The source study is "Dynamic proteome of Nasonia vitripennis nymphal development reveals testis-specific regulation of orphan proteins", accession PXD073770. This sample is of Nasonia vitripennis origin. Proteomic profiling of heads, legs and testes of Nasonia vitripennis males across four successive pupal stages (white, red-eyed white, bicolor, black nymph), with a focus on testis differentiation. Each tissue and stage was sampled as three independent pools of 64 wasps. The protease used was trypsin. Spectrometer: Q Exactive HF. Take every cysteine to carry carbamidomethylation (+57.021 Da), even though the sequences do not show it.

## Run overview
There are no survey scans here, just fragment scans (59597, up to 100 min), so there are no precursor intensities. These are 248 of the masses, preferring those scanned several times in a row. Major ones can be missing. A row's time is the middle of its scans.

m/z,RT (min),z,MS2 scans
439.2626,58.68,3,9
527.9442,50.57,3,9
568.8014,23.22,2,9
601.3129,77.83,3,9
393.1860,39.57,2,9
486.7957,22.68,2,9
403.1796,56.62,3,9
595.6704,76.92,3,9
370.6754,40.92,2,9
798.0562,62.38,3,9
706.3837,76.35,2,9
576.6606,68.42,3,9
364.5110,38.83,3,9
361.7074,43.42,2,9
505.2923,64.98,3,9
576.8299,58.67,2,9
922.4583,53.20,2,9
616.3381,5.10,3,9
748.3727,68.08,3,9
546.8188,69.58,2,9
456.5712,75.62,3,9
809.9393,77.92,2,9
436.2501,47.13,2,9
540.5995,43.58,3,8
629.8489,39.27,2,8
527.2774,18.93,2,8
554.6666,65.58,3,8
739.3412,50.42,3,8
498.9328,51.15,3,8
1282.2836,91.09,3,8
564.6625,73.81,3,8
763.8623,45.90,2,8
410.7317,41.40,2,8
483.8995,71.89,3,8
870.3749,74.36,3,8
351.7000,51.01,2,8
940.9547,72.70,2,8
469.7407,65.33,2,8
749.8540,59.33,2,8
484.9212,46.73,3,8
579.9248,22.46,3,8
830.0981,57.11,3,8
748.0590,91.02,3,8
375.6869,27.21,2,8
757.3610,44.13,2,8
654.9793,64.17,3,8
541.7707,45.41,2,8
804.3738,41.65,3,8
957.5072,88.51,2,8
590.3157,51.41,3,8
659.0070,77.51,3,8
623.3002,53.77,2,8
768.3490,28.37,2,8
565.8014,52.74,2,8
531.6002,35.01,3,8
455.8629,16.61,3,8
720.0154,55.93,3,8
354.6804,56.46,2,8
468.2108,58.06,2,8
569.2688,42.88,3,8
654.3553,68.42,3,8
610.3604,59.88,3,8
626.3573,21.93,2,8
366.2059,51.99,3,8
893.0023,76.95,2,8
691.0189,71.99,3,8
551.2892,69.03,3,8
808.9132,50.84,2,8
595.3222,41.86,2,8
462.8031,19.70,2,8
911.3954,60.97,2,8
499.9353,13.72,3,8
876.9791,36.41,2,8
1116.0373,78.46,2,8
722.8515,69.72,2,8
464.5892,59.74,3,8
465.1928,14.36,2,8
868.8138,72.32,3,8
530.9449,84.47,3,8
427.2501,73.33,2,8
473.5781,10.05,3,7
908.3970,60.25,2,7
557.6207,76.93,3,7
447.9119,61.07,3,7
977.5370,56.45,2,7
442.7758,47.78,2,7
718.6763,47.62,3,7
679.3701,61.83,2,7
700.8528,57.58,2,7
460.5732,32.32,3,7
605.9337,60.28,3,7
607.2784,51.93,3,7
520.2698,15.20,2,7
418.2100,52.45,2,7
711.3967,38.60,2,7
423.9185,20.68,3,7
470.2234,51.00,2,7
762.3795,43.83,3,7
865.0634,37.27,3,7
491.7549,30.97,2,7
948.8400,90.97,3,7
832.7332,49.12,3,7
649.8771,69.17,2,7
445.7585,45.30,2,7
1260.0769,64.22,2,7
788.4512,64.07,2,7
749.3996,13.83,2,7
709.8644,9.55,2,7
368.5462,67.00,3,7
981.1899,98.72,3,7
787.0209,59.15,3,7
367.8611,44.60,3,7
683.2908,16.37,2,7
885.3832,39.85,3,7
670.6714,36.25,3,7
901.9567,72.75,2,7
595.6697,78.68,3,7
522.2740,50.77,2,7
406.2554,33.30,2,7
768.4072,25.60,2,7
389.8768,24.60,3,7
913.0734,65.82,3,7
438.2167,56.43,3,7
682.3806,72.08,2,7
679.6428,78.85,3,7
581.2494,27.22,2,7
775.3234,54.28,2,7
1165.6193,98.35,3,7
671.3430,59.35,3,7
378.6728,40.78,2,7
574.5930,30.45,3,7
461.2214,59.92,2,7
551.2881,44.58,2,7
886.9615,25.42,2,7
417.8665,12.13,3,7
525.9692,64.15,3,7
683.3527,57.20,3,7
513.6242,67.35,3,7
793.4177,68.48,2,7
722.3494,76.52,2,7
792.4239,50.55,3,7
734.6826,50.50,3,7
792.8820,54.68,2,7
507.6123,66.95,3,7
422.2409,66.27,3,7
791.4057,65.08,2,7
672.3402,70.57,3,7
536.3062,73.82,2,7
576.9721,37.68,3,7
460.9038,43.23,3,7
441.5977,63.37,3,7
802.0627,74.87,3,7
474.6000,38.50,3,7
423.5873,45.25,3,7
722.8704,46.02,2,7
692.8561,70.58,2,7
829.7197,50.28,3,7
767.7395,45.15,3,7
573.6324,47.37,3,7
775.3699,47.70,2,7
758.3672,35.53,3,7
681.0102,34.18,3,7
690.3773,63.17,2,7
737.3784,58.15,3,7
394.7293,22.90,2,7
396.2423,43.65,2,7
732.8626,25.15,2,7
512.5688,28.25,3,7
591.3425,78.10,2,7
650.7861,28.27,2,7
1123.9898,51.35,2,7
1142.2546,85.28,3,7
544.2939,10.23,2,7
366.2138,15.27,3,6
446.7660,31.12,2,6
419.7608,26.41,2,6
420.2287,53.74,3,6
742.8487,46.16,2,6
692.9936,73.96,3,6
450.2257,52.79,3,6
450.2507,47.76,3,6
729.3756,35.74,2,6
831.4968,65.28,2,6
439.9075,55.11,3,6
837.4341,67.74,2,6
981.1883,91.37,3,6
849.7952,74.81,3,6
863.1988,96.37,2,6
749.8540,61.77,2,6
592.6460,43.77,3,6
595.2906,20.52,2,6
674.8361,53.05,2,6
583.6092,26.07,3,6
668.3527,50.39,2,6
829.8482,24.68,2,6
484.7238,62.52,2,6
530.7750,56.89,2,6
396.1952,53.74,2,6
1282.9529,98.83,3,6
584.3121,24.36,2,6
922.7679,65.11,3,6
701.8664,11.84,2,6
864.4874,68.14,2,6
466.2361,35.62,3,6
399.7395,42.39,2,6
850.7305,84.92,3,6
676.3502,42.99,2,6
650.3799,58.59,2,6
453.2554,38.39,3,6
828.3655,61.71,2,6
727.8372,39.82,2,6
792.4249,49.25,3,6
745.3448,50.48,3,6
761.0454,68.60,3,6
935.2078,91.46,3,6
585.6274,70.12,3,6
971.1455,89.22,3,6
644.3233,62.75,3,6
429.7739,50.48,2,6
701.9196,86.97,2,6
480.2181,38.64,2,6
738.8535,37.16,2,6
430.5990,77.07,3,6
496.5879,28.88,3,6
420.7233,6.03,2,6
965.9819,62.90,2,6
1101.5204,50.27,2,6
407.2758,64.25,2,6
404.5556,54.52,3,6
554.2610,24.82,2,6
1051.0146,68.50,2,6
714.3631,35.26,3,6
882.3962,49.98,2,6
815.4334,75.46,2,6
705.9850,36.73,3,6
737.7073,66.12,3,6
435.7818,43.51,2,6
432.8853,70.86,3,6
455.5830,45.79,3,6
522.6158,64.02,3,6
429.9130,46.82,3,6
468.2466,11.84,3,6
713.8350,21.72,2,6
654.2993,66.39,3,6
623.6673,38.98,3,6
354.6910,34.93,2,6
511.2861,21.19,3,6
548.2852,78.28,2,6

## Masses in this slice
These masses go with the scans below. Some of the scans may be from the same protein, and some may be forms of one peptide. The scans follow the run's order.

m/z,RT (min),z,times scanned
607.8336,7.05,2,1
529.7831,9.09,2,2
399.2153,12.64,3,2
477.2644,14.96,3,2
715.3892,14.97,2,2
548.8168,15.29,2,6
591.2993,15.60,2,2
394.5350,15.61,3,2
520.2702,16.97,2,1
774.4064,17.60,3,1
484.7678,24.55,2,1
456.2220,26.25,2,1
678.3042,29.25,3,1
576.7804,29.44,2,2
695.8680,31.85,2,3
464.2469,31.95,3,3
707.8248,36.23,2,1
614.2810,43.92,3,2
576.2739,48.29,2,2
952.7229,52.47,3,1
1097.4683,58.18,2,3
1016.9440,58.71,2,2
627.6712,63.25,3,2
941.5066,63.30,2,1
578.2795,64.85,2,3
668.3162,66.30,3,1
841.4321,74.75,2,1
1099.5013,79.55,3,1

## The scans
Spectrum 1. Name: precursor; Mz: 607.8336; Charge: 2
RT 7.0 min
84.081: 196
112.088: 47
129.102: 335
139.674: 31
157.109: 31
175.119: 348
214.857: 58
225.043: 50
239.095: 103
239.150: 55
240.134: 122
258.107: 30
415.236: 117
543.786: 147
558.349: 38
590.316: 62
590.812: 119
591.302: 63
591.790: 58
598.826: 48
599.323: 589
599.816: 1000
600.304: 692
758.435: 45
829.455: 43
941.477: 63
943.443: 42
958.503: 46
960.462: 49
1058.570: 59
Possible peptides:
* KQEAAEINRR [confident, 99%]
From: Chitin-binding type-2 domain-containing protein (A0A7M6UF35)
Peak assignments: 84.081 [imm. K-NH3]; 112.088 [imm. R-NH3]; 157.109 [y1-H2O]; 175.119 [y1]; 239.150 [b2-H2O]; 240.134 [b2-NH3]; 415.236 [y7++]; 543.786 [y9++]; 558.349 [y4]; 598.826 [parent-H2O++]; 599.323 [parent-NH3++]; 758.435 [y6]; 829.455 [y7]; 941.477 [y8-NH3]; 958.503 [y8]

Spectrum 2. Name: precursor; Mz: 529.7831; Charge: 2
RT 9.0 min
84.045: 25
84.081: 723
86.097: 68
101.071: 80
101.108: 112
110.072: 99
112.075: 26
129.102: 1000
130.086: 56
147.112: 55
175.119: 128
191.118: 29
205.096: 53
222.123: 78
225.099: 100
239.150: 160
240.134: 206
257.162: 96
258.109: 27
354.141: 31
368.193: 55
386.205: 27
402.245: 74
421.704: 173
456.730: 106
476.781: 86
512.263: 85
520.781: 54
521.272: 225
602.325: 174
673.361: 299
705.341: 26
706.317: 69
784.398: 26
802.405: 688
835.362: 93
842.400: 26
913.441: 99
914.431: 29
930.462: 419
Compared with scan 1, this peptide measures about 156.10 Da lighter. Shared peaks include scan 1's y1. Shifted by that mass: scan 1's y4 to 402.245 (y3 here), y6 to 602.325 (y5 here), y7 to 673.361 (y6 here), y8 to 802.405 (y7 here).
Possible peptides:
* KQEAAEINR [confident, 99%]
From: Chitin-binding type-2 domain-containing protein (A0A7M6UF35)
Peak assignments: 84.045 [imm. E-H2O]; 84.081 [imm. K-NH3]; 86.097 [imm. L/I]; 101.071 [imm. Q]; 101.108 [a1]; 175.119 [y1]; 239.150 [b2-H2O]; 240.134 [b2-NH3]; 257.162 [b2]; 258.109 [int QE]; 368.193 [b3-H2O]; 386.205 [b3]; 402.245 [y3]; 456.730 [y8-H2O++]; 520.781 [parent-H2O++]; 521.272 [parent-NH3++]; 602.325 [y5]; 673.361 [y6]; 784.398 [y7-H2O]; 802.405 [y7]; 913.441 [y8-NH3]; 930.462 [y8]

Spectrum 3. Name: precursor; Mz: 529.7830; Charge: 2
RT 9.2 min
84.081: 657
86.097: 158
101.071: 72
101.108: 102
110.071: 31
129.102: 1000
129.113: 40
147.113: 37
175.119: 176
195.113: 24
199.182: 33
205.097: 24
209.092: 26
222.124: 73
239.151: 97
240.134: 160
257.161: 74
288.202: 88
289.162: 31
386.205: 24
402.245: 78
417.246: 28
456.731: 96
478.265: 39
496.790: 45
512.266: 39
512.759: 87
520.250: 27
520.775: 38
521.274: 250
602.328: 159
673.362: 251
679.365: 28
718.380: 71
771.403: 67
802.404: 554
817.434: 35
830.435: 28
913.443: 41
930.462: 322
The same precursor as scan 2 and at about the same time. Shared peaks include scan 2's b2, b3, y1, y3, y5, y6, y7 and y8.
Possible peptides:
* KQEAAEINR [confident, 99%]
From: Chitin-binding type-2 domain-containing protein (A0A7M6UF35)
Peak assignments: 84.081 [imm. K-NH3]; 86.097 [imm. L/I]; 101.071 [imm. Q]; 101.108 [a1]; 129.113 [imm. R]; 175.119 [y1]; 239.151 [b2-H2O]; 240.134 [b2-NH3]; 257.161 [b2]; 289.162 [y2]; 386.205 [b3]; 402.245 [y3]; 456.731 [y8-H2O++]; 520.775 [parent-H2O++]; 521.274 [parent-NH3++]; 602.328 [y5]; 673.362 [y6]; 802.404 [y7]; 913.443 [y8-NH3]; 930.462 [y8]

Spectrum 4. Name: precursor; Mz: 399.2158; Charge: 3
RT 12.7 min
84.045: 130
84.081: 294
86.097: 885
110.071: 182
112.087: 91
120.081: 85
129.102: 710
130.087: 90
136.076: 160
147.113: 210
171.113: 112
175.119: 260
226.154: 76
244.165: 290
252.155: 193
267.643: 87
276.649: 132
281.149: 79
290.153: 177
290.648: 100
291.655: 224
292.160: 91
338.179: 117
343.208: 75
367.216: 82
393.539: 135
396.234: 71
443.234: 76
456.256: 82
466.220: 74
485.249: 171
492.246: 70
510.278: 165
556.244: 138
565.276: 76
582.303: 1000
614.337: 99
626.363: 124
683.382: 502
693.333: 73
Possible peptides:
* RKNSQPFYR [confident, 99%]
From: Chitin-binding type-2 domain-containing protein (A0A7M6UF35)
Peak assignments: 84.045 [imm. Q-NH3]; 84.081 [imm. K-NH3]; 112.087 [imm. R-NH3]; 120.081 [imm. F]; 136.076 [imm. Y]; 175.119 [y1]; 291.655 [y4++]; 338.179 [y2]; 393.539 [parent-NH3+++]; 485.249 [y3]; 565.276 [y4-NH3]; 582.303 [y4]; 614.337 [b5]; 693.333 [y5-NH3]

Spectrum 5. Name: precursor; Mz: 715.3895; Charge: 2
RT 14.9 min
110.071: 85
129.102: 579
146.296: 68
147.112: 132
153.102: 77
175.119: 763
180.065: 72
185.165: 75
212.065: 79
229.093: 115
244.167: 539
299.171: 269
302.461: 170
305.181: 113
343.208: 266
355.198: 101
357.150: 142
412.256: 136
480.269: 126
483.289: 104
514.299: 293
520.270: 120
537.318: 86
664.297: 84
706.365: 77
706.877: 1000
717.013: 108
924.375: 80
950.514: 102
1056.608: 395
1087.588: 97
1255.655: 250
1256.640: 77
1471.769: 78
Possible peptides:
* NNQPLLNRHPAR [fairly confident, 90%]
From: Chitin-binding type-2 domain-containing protein (A0A7M6UF35)
Peak assignments: 110.071 [imm. H]; 175.119 [y1]; 212.065 [b2-NH3]; 229.093 [b2]; 343.208 [y3]; 357.150 [b3]; 480.269 [y4]; 537.318 [y9++]; 706.877 [parent-NH3++]; 950.514 [b8]; 1056.608 [y9-NH3]; 1087.588 [b9]; 1255.655 [b11]

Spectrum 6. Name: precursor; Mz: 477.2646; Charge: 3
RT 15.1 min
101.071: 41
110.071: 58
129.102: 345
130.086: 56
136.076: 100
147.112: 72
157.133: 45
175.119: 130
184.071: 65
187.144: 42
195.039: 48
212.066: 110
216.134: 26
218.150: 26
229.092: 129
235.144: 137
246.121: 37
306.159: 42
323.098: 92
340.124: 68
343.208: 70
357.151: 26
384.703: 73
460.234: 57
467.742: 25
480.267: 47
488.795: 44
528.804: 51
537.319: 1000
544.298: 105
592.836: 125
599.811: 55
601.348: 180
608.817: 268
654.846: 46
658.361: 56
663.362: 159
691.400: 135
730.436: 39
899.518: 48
Same neutral mass as scan 5, in a different charge state and at about the same time. Recurring here: that scan's b2, b3, y1, y3, y4 and y9++.
Possible peptides:
* NNQPLLNRHPAR [confident, 99%]
From: Chitin-binding type-2 domain-containing protein (A0A7M6UF35)
Peak assignments: 101.071 [imm. Q]; 110.071 [imm. H]; 175.119 [y1]; 212.066 [b2-NH3]; 229.092 [b2]; 340.124 [b3-NH3]; 343.208 [y3]; 357.151 [b3]; 480.267 [y4]; 488.795 [y8++]; 528.804 [y9-NH3++]; 537.319 [y9++]; 592.836 [y10-NH3++]; 601.348 [y10++]

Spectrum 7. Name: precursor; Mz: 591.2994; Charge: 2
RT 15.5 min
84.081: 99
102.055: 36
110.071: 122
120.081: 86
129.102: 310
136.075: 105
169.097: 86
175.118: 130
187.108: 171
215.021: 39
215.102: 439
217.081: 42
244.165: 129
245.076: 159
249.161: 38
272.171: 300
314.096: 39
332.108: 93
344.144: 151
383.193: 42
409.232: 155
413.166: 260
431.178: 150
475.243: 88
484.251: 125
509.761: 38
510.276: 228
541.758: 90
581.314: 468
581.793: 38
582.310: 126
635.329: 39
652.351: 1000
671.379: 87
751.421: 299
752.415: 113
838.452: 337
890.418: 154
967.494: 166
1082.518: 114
Possible peptides:
* VDESVAATHPR [confident, 99%]
From: Chitin-binding type-2 domain-containing protein (A0A7M6UF35)
Peak assignments: 102.055 [imm. E]; 110.071 [imm. H]; 175.118 [y1]; 187.108 [a2]; 215.102 [b2]; 217.081 [int ES]; 245.076 [int DE]; 272.171 [y2]; 314.096 [int DES-H2O]; 332.108 [int DES]; 344.144 [b3]; 409.232 [y3]; 413.166 [b4-H2O]; 431.178 [b4]; 475.243 [y9-H2O++]; 484.251 [y9++]; 510.276 [y4]; 541.758 [y10++]; 581.314 [y5]; 635.329 [y6-NH3]; 652.351 [y6]; 751.421 [y7]; 838.452 [y8]; 967.494 [y9]; 1082.518 [y10]

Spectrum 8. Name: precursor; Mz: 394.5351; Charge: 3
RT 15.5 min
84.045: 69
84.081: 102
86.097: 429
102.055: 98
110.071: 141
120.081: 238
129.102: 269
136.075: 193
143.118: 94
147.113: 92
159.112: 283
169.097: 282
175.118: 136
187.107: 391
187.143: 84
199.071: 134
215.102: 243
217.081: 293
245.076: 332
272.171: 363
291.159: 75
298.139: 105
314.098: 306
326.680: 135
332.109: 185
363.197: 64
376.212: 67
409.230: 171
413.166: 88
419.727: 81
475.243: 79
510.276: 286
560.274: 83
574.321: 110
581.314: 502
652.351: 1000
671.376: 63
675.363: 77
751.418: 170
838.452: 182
The same neutral mass as scan 7, at another charge and at about the same time. Recurring here: that scan's y1, y2, y3, y4, y5, y6, y7 and y8.
Possible peptides:
* VDESVAATHPR [confident, 99%]
From: Chitin-binding type-2 domain-containing protein (A0A7M6UF35)
Peak assignments: 84.045 [imm. E-H2O]; 102.055 [imm. E]; 110.071 [imm. H]; 175.118 [y1]; 187.107 [a2]; 199.071 [int ES-H2O]; 215.102 [b2]; 217.081 [int ES]; 245.076 [int DE]; 272.171 [y2]; 291.159 [y5++]; 314.098 [int DES-H2O]; 326.680 [y6++]; 332.109 [int DES]; 376.212 [y7++]; 409.230 [y3]; 413.166 [b4-H2O]; 419.727 [y8++]; 475.243 [y9-H2O++]; 510.276 [y4]; 581.314 [y5]; 652.351 [y6]; 751.418 [y7]; 838.452 [y8]

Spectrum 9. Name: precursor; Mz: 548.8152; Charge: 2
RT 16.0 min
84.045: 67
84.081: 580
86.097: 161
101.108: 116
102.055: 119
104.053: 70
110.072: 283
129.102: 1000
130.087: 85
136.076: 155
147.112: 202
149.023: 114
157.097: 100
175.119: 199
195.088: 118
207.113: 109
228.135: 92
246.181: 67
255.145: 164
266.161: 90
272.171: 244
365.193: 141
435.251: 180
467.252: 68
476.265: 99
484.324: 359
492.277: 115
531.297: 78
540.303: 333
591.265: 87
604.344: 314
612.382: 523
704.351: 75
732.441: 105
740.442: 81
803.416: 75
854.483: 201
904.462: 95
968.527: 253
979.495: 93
Possible peptides:
* KNNQPLLNR [confident, 98%]
From: Chitin-binding type-2 domain-containing protein (A0A7M6UF35)
Peak assignments: 84.045 [imm. Q-NH3]; 84.081 [imm. K-NH3]; 86.097 [imm. L/I]; 101.108 [a1]; 175.119 [y1]; 540.303 [parent-NH3++]; 612.382 [y5]; 740.442 [y6]; 854.483 [y7]; 968.527 [y8]

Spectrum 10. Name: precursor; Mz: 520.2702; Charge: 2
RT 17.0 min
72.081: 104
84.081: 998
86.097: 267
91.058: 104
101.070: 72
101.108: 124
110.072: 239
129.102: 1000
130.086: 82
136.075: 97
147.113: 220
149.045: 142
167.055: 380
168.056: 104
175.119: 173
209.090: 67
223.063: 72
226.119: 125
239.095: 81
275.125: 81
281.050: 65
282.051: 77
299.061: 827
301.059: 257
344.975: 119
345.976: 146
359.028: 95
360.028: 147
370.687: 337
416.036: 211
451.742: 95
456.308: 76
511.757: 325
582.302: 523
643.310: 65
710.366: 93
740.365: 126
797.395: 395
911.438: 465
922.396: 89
Possible peptides:
* KNSQPFYR [confident, 99%]
From: Chitin-binding type-2 domain-containing protein (A0A7M6UF35)
Peak assignments: 84.081 [imm. K-NH3]; 101.070 [imm. Q]; 101.108 [a1]; 136.075 [imm. Y]; 175.119 [y1]; 226.119 [b2-NH3]; 511.757 [parent-NH3++]; 582.302 [y4]; 710.366 [y5]; 797.395 [y6]; 911.438 [y7]

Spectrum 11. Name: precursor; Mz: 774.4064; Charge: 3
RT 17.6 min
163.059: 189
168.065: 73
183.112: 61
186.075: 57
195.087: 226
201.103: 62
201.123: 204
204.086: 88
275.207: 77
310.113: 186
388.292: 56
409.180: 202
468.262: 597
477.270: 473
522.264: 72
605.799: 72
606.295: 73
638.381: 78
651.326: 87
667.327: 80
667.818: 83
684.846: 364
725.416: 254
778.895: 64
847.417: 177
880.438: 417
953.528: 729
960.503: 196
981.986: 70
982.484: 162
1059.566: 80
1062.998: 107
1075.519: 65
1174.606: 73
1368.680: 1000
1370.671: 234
Possible peptides: no confident match

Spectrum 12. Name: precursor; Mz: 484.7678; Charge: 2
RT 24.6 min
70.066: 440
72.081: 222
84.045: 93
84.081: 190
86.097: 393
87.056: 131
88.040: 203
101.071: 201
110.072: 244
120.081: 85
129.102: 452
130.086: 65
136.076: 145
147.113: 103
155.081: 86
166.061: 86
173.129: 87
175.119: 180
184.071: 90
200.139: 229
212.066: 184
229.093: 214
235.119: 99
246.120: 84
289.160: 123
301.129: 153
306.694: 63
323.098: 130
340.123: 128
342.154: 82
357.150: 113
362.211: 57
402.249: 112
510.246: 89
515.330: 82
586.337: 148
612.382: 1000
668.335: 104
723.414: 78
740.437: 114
Relative to scan 9, the neutral mass is about 128.09 Da lighter. The peaks in common include that scan's y1, y5 and y6.
Possible peptides:
* NNQPLLNR [confident, 99%]
From: Chitin-binding type-2 domain-containing protein (A0A7M6UF35)
Peak assignments: 70.066 [imm. P]; 84.045 [imm. Q-NH3]; 86.097 [imm. L/I]; 87.056 [a1]; 101.071 [imm. Q]; 175.119 [y1]; 212.066 [b2-NH3]; 229.093 [b2]; 289.160 [y2]; 306.694 [y5++]; 340.123 [b3-NH3]; 357.150 [b3]; 362.211 [y6-NH3++]; 402.249 [y3]; 515.330 [y4]; 612.382 [y5]; 723.414 [y6-NH3]; 740.437 [y6]

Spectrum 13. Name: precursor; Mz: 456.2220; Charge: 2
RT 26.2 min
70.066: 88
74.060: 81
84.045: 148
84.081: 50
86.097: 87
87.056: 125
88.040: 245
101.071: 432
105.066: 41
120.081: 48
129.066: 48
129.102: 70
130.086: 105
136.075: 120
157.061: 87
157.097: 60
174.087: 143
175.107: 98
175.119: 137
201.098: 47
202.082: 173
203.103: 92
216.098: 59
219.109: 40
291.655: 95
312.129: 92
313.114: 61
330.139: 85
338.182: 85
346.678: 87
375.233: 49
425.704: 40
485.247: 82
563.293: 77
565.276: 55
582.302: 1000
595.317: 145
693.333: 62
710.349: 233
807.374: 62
Against scan 4, this peptide measures about 284.20 Da lighter. Shared peaks include scan 4's y1, y2, y3, y4 and y4++. Moved by the same mass: that scan's b5 to 330.139 (b3 here).
Possible peptides:
* NSQPFYR [confident, 99%]
From: Chitin-binding type-2 domain-containing protein (A0A7M6UF35)
Peak assignments: 70.066 [imm. P]; 84.045 [imm. Q-NH3]; 87.056 [a1]; 101.071 [imm. Q]; 120.081 [imm. F]; 136.075 [imm. Y]; 174.087 [a2]; 175.119 [y1]; 202.082 [b2]; 216.098 [int SQ]; 291.655 [y4++]; 312.129 [b3-H2O]; 313.114 [b3-NH3]; 330.139 [b3]; 338.182 [y2]; 485.247 [y3]; 565.276 [y4-NH3]; 582.302 [y4]; 693.333 [y5-NH3]

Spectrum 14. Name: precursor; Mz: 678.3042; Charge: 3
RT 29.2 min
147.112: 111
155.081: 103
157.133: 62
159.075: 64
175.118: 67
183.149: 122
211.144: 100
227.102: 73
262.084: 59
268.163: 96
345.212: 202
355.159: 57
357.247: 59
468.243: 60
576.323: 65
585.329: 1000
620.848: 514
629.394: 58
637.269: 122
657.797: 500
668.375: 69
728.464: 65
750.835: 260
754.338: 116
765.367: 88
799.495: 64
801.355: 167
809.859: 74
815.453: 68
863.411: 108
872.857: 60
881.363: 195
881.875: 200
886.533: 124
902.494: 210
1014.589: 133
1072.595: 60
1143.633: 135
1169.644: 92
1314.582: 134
Possible peptides:
* TGICTWPDEAHKTGCGSR [fairly confident, 90%]
From: Chitin-binding type-2 domain-containing protein (A0A7M6UF35)
Peak assignments: 159.075 [b2]; 175.118 [y1]; 637.269 [y6]; 657.797 [y12++]; 750.835 [y13++]; 765.367 [y7]; 801.355 [y14++]; 872.857 [y15-NH3++]; 881.363 [y15++]; 1314.582 [y12]
Probably mixed in: LPEGASAALAKPTK (2+), giving 147.112 [y1]; 211.144 [b2]; 345.212 [y3]; 468.243 [b5]; 728.464 [y7]; 799.495 [y8]; 886.533 [y9]; 1014.589 [y11]; 1143.633 [y12]

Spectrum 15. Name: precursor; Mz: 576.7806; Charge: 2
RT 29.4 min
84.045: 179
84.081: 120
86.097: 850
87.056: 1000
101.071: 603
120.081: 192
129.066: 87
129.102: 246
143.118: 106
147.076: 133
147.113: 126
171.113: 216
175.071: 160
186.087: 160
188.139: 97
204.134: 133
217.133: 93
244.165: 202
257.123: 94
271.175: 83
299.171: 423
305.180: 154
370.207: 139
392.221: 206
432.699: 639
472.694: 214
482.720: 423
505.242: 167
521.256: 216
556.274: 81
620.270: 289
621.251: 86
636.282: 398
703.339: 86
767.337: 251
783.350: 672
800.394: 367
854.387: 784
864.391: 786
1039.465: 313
Possible peptides:
* LGQAFDESTGK [confident, 99%]
From: Chitin-binding type-2 domain-containing protein (A0A7M6UF35)
Peak assignments: 84.045 [imm. E-H2O]; 84.081 [imm. K-NH3]; 86.097 [imm. L/I]; 101.071 [imm. Q]; 120.081 [imm. F]; 129.102 [y1-H2O]; 143.118 [a2]; 147.113 [y1]; 171.113 [b2]; 186.087 [int GQ]; 204.134 [y2]; 257.123 [int GQA]; 271.175 [a3]; 299.171 [b3]; 305.180 [y3]; 370.207 [b4]; 482.720 [y9-H2O++]; 521.256 [y5]; 636.282 [y6]; 783.350 [y7]; 854.387 [y8]; 1039.465 [y10]
Probably mixed in: SSNPFDNM(ox)PK (2+), giving 175.071 [b2]; 244.165 [y2]; 505.242 [y4]; 620.270 [y5]; 767.337 [y6]; 864.391 [y7]

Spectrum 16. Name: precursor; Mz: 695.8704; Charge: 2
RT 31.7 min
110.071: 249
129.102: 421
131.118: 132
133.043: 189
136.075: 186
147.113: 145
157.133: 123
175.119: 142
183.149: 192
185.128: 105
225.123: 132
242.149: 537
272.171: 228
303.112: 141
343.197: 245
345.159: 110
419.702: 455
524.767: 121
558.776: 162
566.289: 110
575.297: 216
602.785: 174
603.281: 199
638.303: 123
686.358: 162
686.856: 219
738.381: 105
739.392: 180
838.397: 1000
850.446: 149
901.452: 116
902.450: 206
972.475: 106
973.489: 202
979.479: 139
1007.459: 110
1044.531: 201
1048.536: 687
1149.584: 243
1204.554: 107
Possible peptides:
* LQTPIPTAHCPR [fairly confident, 90%]
From: Chitin-binding type-2 domain-containing protein (A0A7M6UF35)
Peak assignments: 110.071 [imm. H]; 133.043 [imm. C(cam)]; 175.119 [y1]; 225.123 [b2-NH3]; 242.149 [b2]; 272.171 [y2]; 343.197 [b3]; 419.702 [y7++]; 524.767 [y9++]; 566.289 [y10-H2O++]; 575.297 [y10++]; 686.856 [parent-H2O++]; 838.397 [y7]; 1048.536 [y9]; 1149.584 [y10]

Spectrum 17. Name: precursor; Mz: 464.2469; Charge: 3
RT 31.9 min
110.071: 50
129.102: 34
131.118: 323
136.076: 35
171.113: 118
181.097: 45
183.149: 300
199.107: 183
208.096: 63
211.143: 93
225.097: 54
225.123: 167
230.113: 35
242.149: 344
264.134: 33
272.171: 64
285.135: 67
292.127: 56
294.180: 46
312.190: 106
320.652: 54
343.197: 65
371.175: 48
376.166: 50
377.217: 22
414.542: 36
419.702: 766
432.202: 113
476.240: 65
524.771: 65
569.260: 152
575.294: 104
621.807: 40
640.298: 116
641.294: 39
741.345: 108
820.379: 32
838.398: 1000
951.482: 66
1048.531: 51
The same neutral mass as scan 16, in a different charge state and at about the same time. Recurring here: that scan's b2, b3, y2, y7, y7++, y9, y9++ and y10++.
Possible peptides:
* LQTPIPTAHCPR [confident, 99%]
From: Chitin-binding type-2 domain-containing protein (A0A7M6UF35)
Peak assignments: 110.071 [imm. H]; 171.113 [int TP-CO]; 181.097 [int TP-H2O]; 183.149 [int PI-CO]; 199.107 [int TP]; 211.143 [int PI]; 225.123 [b2-NH3]; 230.113 [int QT]; 242.149 [b2]; 272.171 [y2]; 285.135 [y4++]; 294.180 [int TPI-H2O]; 312.190 [int TPI]; 320.652 [y5++]; 343.197 [b3]; 371.175 [y6++]; 419.702 [y7++]; 432.202 [y3]; 476.240 [y8++]; 524.771 [y9++]; 569.260 [y4]; 575.294 [y10++]; 640.298 [y5]; 741.345 [y6]; 820.379 [y7-H2O]; 838.398 [y7]; 951.482 [y8]; 1048.531 [y9]

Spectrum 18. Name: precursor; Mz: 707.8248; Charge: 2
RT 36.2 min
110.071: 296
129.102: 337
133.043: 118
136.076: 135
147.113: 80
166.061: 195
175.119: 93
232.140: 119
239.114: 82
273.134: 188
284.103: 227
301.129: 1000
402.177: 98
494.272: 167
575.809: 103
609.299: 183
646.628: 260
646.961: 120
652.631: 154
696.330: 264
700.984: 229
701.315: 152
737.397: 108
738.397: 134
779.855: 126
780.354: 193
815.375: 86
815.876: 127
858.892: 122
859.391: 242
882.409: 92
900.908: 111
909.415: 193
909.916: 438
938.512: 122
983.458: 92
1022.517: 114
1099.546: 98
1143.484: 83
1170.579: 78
Possible peptides:
* TGICTWPDEAHK [fairly confident, 90%]
From: Chitin-binding type-2 domain-containing protein (A0A7M6UF35)
Peak assignments: 110.071 [imm. H]; 129.102 [y1-H2O]; 133.043 [imm. C(cam)]; 147.113 [y1]; 696.330 [y6]; 882.409 [y7]; 983.458 [y8]; 1143.484 [y9]

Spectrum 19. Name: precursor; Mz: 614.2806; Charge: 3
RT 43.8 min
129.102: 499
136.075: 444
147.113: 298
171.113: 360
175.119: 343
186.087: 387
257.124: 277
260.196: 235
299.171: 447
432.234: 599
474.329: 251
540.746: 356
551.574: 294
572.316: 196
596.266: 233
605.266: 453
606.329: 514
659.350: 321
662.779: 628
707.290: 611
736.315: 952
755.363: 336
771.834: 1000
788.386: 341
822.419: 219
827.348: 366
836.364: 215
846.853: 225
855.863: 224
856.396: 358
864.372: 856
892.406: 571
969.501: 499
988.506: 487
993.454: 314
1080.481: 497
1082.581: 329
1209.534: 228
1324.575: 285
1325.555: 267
Relative to scan 15, this peptide measures about 688.27 Da heavier. Recurring here: scan 15's b2 and b3. Shifted by that mass: scan 15's y2 to 892.406 (y7 here), y3 to 993.454 (y8 here), y5 to 1209.534 (y10 here).
Possible peptides:
* LGQAFDESTGKCDWAR [confident, 99%]
From: Chitin-binding type-2 domain-containing protein (A0A7M6UF35)
Peak assignments: 171.113 [b2]; 175.119 [y1]; 186.087 [int GQ]; 257.124 [int GQA]; 299.171 [b3]; 432.234 [y3]; 540.746 [y9++]; 596.266 [y10-H2O++]; 605.266 [y10++]; 662.779 [y11++]; 707.290 [y5]; 736.315 [y12++]; 771.834 [y13++]; 827.348 [y14-NH3++]; 855.863 [y15-NH3++]; 864.372 [y15++]; 892.406 [y7]; 993.454 [y8]; 1080.481 [y9]; 1209.534 [y10]
Probably mixed in: DATRVPDTLLK (2+), giving 147.113 [y1]; 260.196 [y2]; 474.329 [y4]; 755.363 [b7]; 969.501 [b9]; 1082.581 [b10]

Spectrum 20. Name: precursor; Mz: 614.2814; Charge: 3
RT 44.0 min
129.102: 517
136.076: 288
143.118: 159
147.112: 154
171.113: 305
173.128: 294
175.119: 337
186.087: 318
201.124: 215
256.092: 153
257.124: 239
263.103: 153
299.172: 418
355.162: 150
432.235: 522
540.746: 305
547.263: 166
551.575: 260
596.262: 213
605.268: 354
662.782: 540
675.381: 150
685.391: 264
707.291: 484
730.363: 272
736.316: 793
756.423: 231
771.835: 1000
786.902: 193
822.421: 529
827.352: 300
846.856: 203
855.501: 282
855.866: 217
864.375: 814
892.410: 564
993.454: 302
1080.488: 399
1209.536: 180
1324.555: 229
The same precursor as scan 19 and at about the same time. Shared peaks include scan 19's y9, y9++, y10, y10++, y11++, y12++, y13++ and y15++.
Possible peptides:
* LGQAFDESTGKCDWAR [confident, 99%]
From: Chitin-binding type-2 domain-containing protein (A0A7M6UF35)
Peak assignments: 143.118 [a2]; 171.113 [b2]; 175.119 [y1]; 186.087 [int GQ]; 257.124 [int GQA]; 263.103 [int FD]; 299.172 [b3]; 432.235 [y3]; 540.746 [y9++]; 547.263 [y4]; 596.262 [y10-H2O++]; 605.268 [y10++]; 662.782 [y11++]; 707.291 [y5]; 736.316 [y12++]; 771.835 [y13++]; 827.352 [y14-NH3++]; 855.866 [y15-NH3++]; 864.375 [y15++]; 892.410 [y7]; 993.454 [y8]; 1080.488 [y9]; 1209.536 [y10]; 1324.555 [y11]

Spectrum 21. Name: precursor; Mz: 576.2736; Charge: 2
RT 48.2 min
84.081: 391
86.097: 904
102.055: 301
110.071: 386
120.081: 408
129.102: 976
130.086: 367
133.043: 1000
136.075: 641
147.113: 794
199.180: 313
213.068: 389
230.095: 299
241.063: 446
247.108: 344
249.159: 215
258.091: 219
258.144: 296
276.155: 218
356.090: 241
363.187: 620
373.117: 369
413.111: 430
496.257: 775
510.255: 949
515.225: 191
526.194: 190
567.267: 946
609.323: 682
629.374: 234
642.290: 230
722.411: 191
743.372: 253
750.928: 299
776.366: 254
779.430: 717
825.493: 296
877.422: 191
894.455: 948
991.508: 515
Possible peptides:
* CPDGLVFSEK [confident, 99%]
From: Chitin-binding type-2 domain-containing protein (A0A7M6UF35)
Peak assignments: 84.081 [imm. K-NH3]; 86.097 [imm. L/I]; 102.055 [imm. E]; 120.081 [imm. F]; 129.102 [y1-H2O]; 130.086 [y1-NH3]; 133.043 [a1]; 147.113 [y1]; 230.095 [a2]; 258.091 [b2]; 258.144 [y2-H2O]; 276.155 [y2]; 363.187 [y3]; 373.117 [b3]; 496.257 [y9++]; 510.255 [y4]; 567.267 [parent-H2O++]; 609.323 [y5]; 642.290 [b6]; 722.411 [y6]; 779.430 [y7]; 877.422 [y8-NH3]; 894.455 [y8]; 991.508 [y9]

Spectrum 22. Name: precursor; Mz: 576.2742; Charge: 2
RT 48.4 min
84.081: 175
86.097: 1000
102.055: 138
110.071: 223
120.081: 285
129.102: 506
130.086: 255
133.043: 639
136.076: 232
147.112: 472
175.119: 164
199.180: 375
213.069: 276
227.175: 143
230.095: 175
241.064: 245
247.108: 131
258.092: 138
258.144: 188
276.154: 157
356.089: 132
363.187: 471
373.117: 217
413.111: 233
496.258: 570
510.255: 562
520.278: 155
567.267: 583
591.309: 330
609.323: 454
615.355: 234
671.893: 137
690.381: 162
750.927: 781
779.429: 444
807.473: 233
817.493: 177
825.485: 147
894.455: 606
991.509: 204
The same precursor as scan 21 and at about the same time. The peaks in common include that scan's y2, y3, y4, y5, y7, y8, y9 and y9++.
Possible peptides:
* CPDGLVFSEK [confident, 99%]
From: Chitin-binding type-2 domain-containing protein (A0A7M6UF35)
Peak assignments: 84.081 [imm. K-NH3]; 86.097 [imm. L/I]; 102.055 [imm. E]; 120.081 [imm. F]; 129.102 [y1-H2O]; 130.086 [y1-NH3]; 133.043 [a1]; 147.112 [y1]; 230.095 [a2]; 258.092 [b2]; 258.144 [y2-H2O]; 276.154 [y2]; 363.187 [y3]; 373.117 [b3]; 496.258 [y9++]; 510.255 [y4]; 567.267 [parent-H2O++]; 591.309 [y5-H2O]; 609.323 [y5]; 779.429 [y7]; 894.455 [y8]; 991.509 [y9]

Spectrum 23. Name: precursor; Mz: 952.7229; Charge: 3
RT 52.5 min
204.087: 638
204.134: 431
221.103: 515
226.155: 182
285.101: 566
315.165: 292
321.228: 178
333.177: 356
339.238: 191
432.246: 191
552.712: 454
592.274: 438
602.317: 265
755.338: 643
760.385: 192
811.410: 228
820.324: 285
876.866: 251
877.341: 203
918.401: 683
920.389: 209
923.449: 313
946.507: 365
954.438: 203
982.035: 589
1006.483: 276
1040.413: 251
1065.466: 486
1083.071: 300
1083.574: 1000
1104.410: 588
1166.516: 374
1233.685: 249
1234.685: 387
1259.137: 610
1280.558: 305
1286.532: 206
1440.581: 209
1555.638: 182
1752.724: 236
Possible peptides:
* M(ox)HGYFAHEDPTNCNTFYYCVEGK [confident, 99%]
From: Chitin-binding type-2 domain-containing protein (A0A7M6UF35)
Peak assignments: 204.134 [y2]; 221.103 [b2-CH4SO]; 285.101 [b2]; 315.165 [y3-H2O]; 333.177 [y3]; 432.246 [y4]; 552.712 [b9++]; 592.274 [y5]; 755.338 [y6]; 876.866 [y14++]; 918.401 [y7]; 1040.413 [b9-CH4SO]; 1065.466 [y8]; 1104.410 [b9]; 1166.516 [y9]; 1280.558 [y10]; 1286.532 [y21++]; 1440.581 [y11]; 1752.724 [y14]
Probably mixed in: KPLPDNVIVQEPKEETLYSAPASEAK (3+), giving 226.155 [b2]; 339.238 [b3]; 602.317 [y6]; 760.385 [y8]; 923.449 [y9]; 1233.685 [b11]

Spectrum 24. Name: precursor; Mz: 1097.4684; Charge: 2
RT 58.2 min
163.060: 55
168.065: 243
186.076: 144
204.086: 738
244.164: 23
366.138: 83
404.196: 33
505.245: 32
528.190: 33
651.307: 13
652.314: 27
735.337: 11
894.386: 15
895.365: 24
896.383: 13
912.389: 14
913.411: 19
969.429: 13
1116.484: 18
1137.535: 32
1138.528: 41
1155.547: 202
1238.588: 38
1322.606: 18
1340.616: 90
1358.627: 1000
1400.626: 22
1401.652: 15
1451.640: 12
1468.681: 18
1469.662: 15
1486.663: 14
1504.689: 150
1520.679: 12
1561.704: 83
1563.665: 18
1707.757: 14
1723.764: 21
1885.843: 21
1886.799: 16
Possible peptides:
* ELFN(HexNAc2Hex3Fuc1)FTCPK [fairly confident, 90%]
From: Chitin-binding type-2 domain-containing protein (A0A7M6UF35)
Peak assignments: 168.065 [HexNAc-2H2O oxonium]; 186.076 [HexNAc-H2O oxonium]; 204.086 [HexNAc oxonium]; 244.164 [y2]; 366.138 [HexHexNAc oxonium]; 404.196 [y3]; 505.245 [y4]; 528.190 [Hex2HexNAc oxonium]; 651.307 [b5]; 652.314 [y5]; 735.337 [b6-NH3]; 894.386 [b7-H2O]; 895.365 [b7-NH3]; 896.383 [y7-NH3]; 912.389 [b7]; 913.411 [y7]; 1155.547 [Y0]; 1358.627 [Y1]; 1504.689 [Y1+Fuc]; 1561.704 [Y2]; 1707.757 [Y2+Fuc]; 1723.764 [Y3]; 1885.843 [Y4]

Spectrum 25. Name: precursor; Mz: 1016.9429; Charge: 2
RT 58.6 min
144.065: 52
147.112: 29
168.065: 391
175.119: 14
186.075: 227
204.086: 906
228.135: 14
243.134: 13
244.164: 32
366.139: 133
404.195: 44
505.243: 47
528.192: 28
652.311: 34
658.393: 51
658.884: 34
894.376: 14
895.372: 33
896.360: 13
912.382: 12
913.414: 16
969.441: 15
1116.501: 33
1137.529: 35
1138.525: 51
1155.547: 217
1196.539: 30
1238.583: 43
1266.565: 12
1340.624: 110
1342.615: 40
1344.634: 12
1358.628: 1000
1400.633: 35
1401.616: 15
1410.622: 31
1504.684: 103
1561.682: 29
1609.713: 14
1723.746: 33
Possible peptides:
* ELFN(HexNAc2Hex2Fuc1)FTCPK via the M+1 peak [fairly confident, 90%]
From: Chitin-binding type-2 domain-containing protein (A0A7M6UF35)
Peak assignments: 144.065 [HexNAc fragment oxonium]; 147.112 [y1]; 168.065 [HexNAc-2H2O oxonium]; 186.075 [HexNAc-H2O oxonium]; 204.086 [HexNAc oxonium]; 243.134 [b2]; 244.164 [y2]; 366.139 [HexHexNAc oxonium]; 404.195 [y3]; 505.243 [y4]; 528.192 [Hex2HexNAc oxonium]; 652.311 [y5]; 894.376 [b7-H2O]; 895.372 [b7-NH3]; 912.382 [b7]; 913.414 [y7]; 1155.547 [Y0]; 1358.628 [Y1]; 1504.684 [Y1+Fuc]; 1723.746 [Y3]

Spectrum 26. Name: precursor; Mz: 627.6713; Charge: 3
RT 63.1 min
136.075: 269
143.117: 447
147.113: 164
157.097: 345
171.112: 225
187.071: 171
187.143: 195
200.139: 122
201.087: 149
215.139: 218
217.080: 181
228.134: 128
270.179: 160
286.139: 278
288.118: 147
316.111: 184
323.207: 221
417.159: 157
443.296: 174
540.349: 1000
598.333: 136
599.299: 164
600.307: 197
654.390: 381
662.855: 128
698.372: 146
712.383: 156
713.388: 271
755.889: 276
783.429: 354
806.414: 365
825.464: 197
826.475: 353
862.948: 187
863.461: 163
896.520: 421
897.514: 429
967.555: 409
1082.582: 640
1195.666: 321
Possible peptides:
* GVLTDAELDALENPPKAK [confident, 99%]
From: Chitin-binding type-2 domain-containing protein (A0A7M6UF35)
Peak assignments: 147.113 [y1]; 157.097 [b2]; 187.071 [int DA]; 187.143 [int LT-CO]; 200.139 [y2-H2O]; 201.087 [int AE]; 215.139 [int LT]; 217.080 [int TD]; 270.179 [b3]; 288.118 [int TDA]; 316.111 [int DAE]; 323.207 [int PPK]; 417.159 [int TDAE]; 443.296 [y4]; 540.349 [y5]; 598.333 [y11++]; 654.390 [y6]; 662.855 [y12++]; 698.372 [y13++]; 755.889 [y14++]; 783.429 [y7]; 806.414 [y15++]; 862.948 [y16++]; 896.520 [y8]; 967.555 [y9]; 1082.582 [y10]; 1195.666 [y11]
Probably mixed in: GLDAALIYTSTK (2+), giving 171.112 [b2]; 286.139 [b3]; 599.299 [y5]; 712.383 [y6]; 825.464 [y7]

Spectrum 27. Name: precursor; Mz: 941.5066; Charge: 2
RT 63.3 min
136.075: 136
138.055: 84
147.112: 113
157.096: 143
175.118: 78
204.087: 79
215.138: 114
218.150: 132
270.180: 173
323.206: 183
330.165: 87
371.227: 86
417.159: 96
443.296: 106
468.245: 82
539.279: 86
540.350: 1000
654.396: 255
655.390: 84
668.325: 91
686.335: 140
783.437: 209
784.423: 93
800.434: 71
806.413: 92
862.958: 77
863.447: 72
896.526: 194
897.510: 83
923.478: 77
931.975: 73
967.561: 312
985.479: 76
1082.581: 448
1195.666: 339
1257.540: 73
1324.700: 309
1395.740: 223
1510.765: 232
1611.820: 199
Possible peptides:
* GVLTDAELDALENPPKAK via the M+1 peak [confident, 99%]
From: Chitin-binding type-2 domain-containing protein (A0A7M6UF35)
Peak assignments: 147.112 [y1]; 157.096 [b2]; 215.138 [int LT]; 218.150 [y2]; 270.180 [b3]; 323.206 [int PPK]; 330.165 [int LTD]; 371.227 [b4]; 417.159 [int TDAE]; 443.296 [y4]; 468.245 [b5-H2O]; 539.279 [b6-H2O]; 540.350 [y5]; 654.396 [y6]; 668.325 [b7-H2O]; 686.335 [b7]; 783.437 [y7]; 806.413 [y15++]; 862.958 [y16++]; 896.526 [y8]; 967.561 [y9]; 985.479 [b10]; 1082.581 [y10]; 1195.666 [y11]; 1324.700 [y12]; 1395.740 [y13]; 1510.765 [y14]; 1611.820 [y15]

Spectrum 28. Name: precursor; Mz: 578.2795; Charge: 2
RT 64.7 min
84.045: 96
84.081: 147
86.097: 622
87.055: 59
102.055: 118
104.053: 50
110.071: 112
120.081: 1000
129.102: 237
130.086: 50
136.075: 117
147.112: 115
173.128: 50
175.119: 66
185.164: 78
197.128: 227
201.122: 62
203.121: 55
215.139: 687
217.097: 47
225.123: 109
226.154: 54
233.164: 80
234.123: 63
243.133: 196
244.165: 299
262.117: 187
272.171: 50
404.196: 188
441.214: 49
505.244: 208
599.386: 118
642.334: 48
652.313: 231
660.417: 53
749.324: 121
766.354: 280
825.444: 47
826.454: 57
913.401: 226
Possible peptides:
* ELFNFTCPK [confident, 99%]
From: Chitin-binding type-2 domain-containing protein (A0A7M6UF35)
Peak assignments: 84.045 [imm. E-H2O]; 84.081 [imm. K-NH3]; 86.097 [imm. L/I]; 87.055 [imm. N]; 102.055 [a1]; 120.081 [imm. F]; 129.102 [y1-H2O]; 130.086 [y1-NH3]; 147.112 [y1]; 215.139 [a2]; 225.123 [b2-H2O]; 226.154 [y2-H2O]; 234.123 [int FN-CO]; 243.133 [b2]; 244.165 [y2]; 262.117 [int FN]; 404.196 [y3]; 505.244 [y4]; 652.313 [y5]; 749.324 [y6-NH3]; 766.354 [y6]

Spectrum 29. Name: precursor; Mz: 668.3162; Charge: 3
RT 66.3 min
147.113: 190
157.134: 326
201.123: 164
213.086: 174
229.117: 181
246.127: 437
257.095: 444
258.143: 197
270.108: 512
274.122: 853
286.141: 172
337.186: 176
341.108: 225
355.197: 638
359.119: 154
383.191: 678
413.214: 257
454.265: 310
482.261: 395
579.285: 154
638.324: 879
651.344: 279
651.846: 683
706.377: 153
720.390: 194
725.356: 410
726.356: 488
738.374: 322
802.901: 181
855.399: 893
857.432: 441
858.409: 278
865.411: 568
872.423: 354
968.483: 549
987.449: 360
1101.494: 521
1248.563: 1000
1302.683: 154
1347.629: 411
Possible peptides:
* LCPDGLVFNDFSPQHEK [confident, 99%]
From: Chitin-binding type-2 domain-containing protein (A0A7M6UF35)
Peak assignments: 147.113 [y1]; 213.086 [int PD]; 246.127 [a2]; 258.143 [y2-H2O]; 270.108 [int PDG]; 274.122 [b2]; 286.141 [int DGL]; 383.191 [int PDGL]; 413.214 [y3]; 482.261 [int PDGLV]; 638.324 [y5]; 725.356 [y6]; 855.399 [y7-NH3]; 865.411 [y15++]; 872.423 [y7]; 987.449 [y8]; 1101.494 [y9]; 1248.563 [y10]; 1347.629 [y11]

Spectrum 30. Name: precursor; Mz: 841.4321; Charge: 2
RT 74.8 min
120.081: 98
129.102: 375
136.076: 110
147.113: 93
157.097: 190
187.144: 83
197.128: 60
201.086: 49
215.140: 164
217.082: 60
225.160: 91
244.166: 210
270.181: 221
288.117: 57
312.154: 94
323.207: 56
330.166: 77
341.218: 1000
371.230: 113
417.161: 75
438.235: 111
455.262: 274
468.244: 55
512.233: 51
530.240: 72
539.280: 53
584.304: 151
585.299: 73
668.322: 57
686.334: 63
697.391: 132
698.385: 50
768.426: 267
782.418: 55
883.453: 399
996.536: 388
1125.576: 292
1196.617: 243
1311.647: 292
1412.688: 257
Compared with scan 26, this peptide measures about 199.14 Da lighter. Recurring here: scan 26's b2, b3 and y1. Shifted by that mass: that scan's y8 to 697.391 (y6 here), y9 to 768.426 (y7 here), y10 to 883.453 (y8 here), y11 to 996.536 (y9 here).
Possible peptides:
* GVLTDAELDALENPPK [confident, 99%]
From: Chitin-binding type-2 domain-containing protein (A0A7M6UF35)
Peak assignments: 129.102 [a2]; 147.113 [y1]; 157.097 [b2]; 187.144 [int LT-CO]; 197.128 [int LT-H2O]; 201.086 [int AE]; 215.140 [int LT]; 217.082 [int TD]; 244.166 [y2]; 270.181 [b3]; 288.117 [int TDA]; 312.154 [int LTD-H2O]; 323.207 [y3-H2O]; 330.166 [int LTD]; 341.218 [y3]; 371.230 [b4]; 417.161 [int TDAE]; 438.235 [y4-NH3]; 455.262 [y4]; 468.244 [b5-H2O]; 539.280 [b6-H2O]; 584.304 [y5]; 668.322 [b7-H2O]; 686.334 [b7]; 697.391 [y6]; 768.426 [y7]; 883.453 [y8]; 996.536 [y9]; 1125.576 [y10]; 1196.617 [y11]; 1311.647 [y12]; 1412.688 [y13]

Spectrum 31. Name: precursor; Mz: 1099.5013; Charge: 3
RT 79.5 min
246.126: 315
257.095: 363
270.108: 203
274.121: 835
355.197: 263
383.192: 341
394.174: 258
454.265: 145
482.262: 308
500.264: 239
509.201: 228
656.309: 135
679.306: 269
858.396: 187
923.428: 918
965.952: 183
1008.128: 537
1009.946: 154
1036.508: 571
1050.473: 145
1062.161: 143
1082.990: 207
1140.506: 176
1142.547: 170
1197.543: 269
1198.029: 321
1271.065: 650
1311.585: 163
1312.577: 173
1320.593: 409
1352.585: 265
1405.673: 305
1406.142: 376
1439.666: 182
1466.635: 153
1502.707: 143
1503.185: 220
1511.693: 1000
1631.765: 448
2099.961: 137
Possible peptides:
* LCPDGLVFNDFSPQHEKCDLPFGIDCSK via the M+1 peak [confident, 99%]
From: Chitin-binding type-2 domain-containing protein (A0A7M6UF35)
Peak assignments: 246.126 [a2]; 270.108 [int PDG]; 274.121 [b2]; 383.192 [int PDGL]; 394.174 [y3]; 482.262 [int PDGLV]; 509.201 [y4]; 656.309 [b6]; 679.306 [y6]; 923.428 [y8]; 965.952 [y16++]; 1008.128 [y26+++]; 1036.508 [y9]; 1082.990 [y18++]; 1140.506 [y19++]; 1197.543 [y20++]; 1271.065 [y21++]; 1311.585 [y11]; 1312.577 [y11 isotope]; 1320.593 [y22++]; 1439.666 [y12]; 1503.185 [y26-NH3++]; 1511.693 [y26++]

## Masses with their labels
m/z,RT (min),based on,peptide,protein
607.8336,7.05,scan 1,KQEAAEINRR,Chitin-binding type-2 domain-containing protein (A0A7M6UF35)
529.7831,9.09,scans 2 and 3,KQEAAEINR,Chitin-binding type-2 domain-containing protein (A0A7M6UF35)
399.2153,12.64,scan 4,RKNSQPFYR,Chitin-binding type-2 domain-containing protein (A0A7M6UF35)
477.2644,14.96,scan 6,NNQPLLNRHPAR,Chitin-binding type-2 domain-containing protein (A0A7M6UF35)
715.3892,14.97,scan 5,NNQPLLNRHPAR,Chitin-binding type-2 domain-containing protein (A0A7M6UF35)
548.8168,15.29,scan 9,KNNQPLLNR,Chitin-binding type-2 domain-containing protein (A0A7M6UF35)
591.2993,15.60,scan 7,VDESVAATHPR,Chitin-binding type-2 domain-containing protein (A0A7M6UF35)
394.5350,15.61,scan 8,VDESVAATHPR,Chitin-binding type-2 domain-containing protein (A0A7M6UF35)
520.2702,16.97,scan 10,KNSQPFYR,Chitin-binding type-2 domain-containing protein (A0A7M6UF35)
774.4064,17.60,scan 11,not assigned,-
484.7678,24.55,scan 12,NNQPLLNR,Chitin-binding type-2 domain-containing protein (A0A7M6UF35)
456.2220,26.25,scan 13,NSQPFYR,Chitin-binding type-2 domain-containing protein (A0A7M6UF35)
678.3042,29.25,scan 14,TGICTWPDEAHKTGCGSR,Chitin-binding type-2 domain-containing protein (A0A7M6UF35)
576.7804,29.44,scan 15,LGQAFDESTGK,Chitin-binding type-2 domain-containing protein (A0A7M6UF35)
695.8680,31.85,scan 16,LQTPIPTAHCPR,Chitin-binding type-2 domain-containing protein (A0A7M6UF35)
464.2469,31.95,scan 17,LQTPIPTAHCPR,Chitin-binding type-2 domain-containing protein (A0A7M6UF35)
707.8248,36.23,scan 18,TGICTWPDEAHK,Chitin-binding type-2 domain-containing protein (A0A7M6UF35)
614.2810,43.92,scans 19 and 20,LGQAFDESTGKCDWAR,Chitin-binding type-2 domain-containing protein (A0A7M6UF35)
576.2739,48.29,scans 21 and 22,CPDGLVFSEK,Chitin-binding type-2 domain-containing protein (A0A7M6UF35)
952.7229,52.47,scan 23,M(ox)HGYFAHEDPTNCNTFYYCVEGK,Chitin-binding type-2 domain-containing protein (A0A7M6UF35)
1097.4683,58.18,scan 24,ELFN(HexNAc2Hex3Fuc1)FTCPK,Chitin-binding type-2 domain-containing protein (A0A7M6UF35)
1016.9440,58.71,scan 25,ELFN(HexNAc2Hex2Fuc1)FTCPK via the M+1 peak,Chitin-binding type-2 domain-containing protein (A0A7M6UF35)
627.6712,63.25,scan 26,GVLTDAELDALENPPKAK,Chitin-binding type-2 domain-containing protein (A0A7M6UF35)
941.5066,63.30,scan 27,GVLTDAELDALENPPKAK via the M+1 peak,Chitin-binding type-2 domain-containing protein (A0A7M6UF35)
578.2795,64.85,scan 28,ELFNFTCPK,Chitin-binding type-2 domain-containing protein (A0A7M6UF35)
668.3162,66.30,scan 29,LCPDGLVFNDFSPQHEK,Chitin-binding type-2 domain-containing protein (A0A7M6UF35)
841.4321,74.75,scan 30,GVLTDAELDALENPPK,Chitin-binding type-2 domain-containing protein (A0A7M6UF35)
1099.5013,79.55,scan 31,LCPDGLVFNDFSPQHEKCDLPFGIDCSK via the M+1 peak,Chitin-binding type-2 domain-containing protein (A0A7M6UF35)

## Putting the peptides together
- Scans 1, 2, 3, 4, 5, 6, 7, 8, 9, 10, 12, 13, 14, 15, 16, 17, 18, 19, 20, 21, 22, 23, 24, 25, 26, 27, 28, 29, 30 and 31: 21 peptides of Chitin-binding type-2 domain-containing protein (A0A7M6UF35). These scans cover residues 32-40, 76-98, 145-172, 176-210, 216-263, 289-304 and 315-332 of its 351 residues.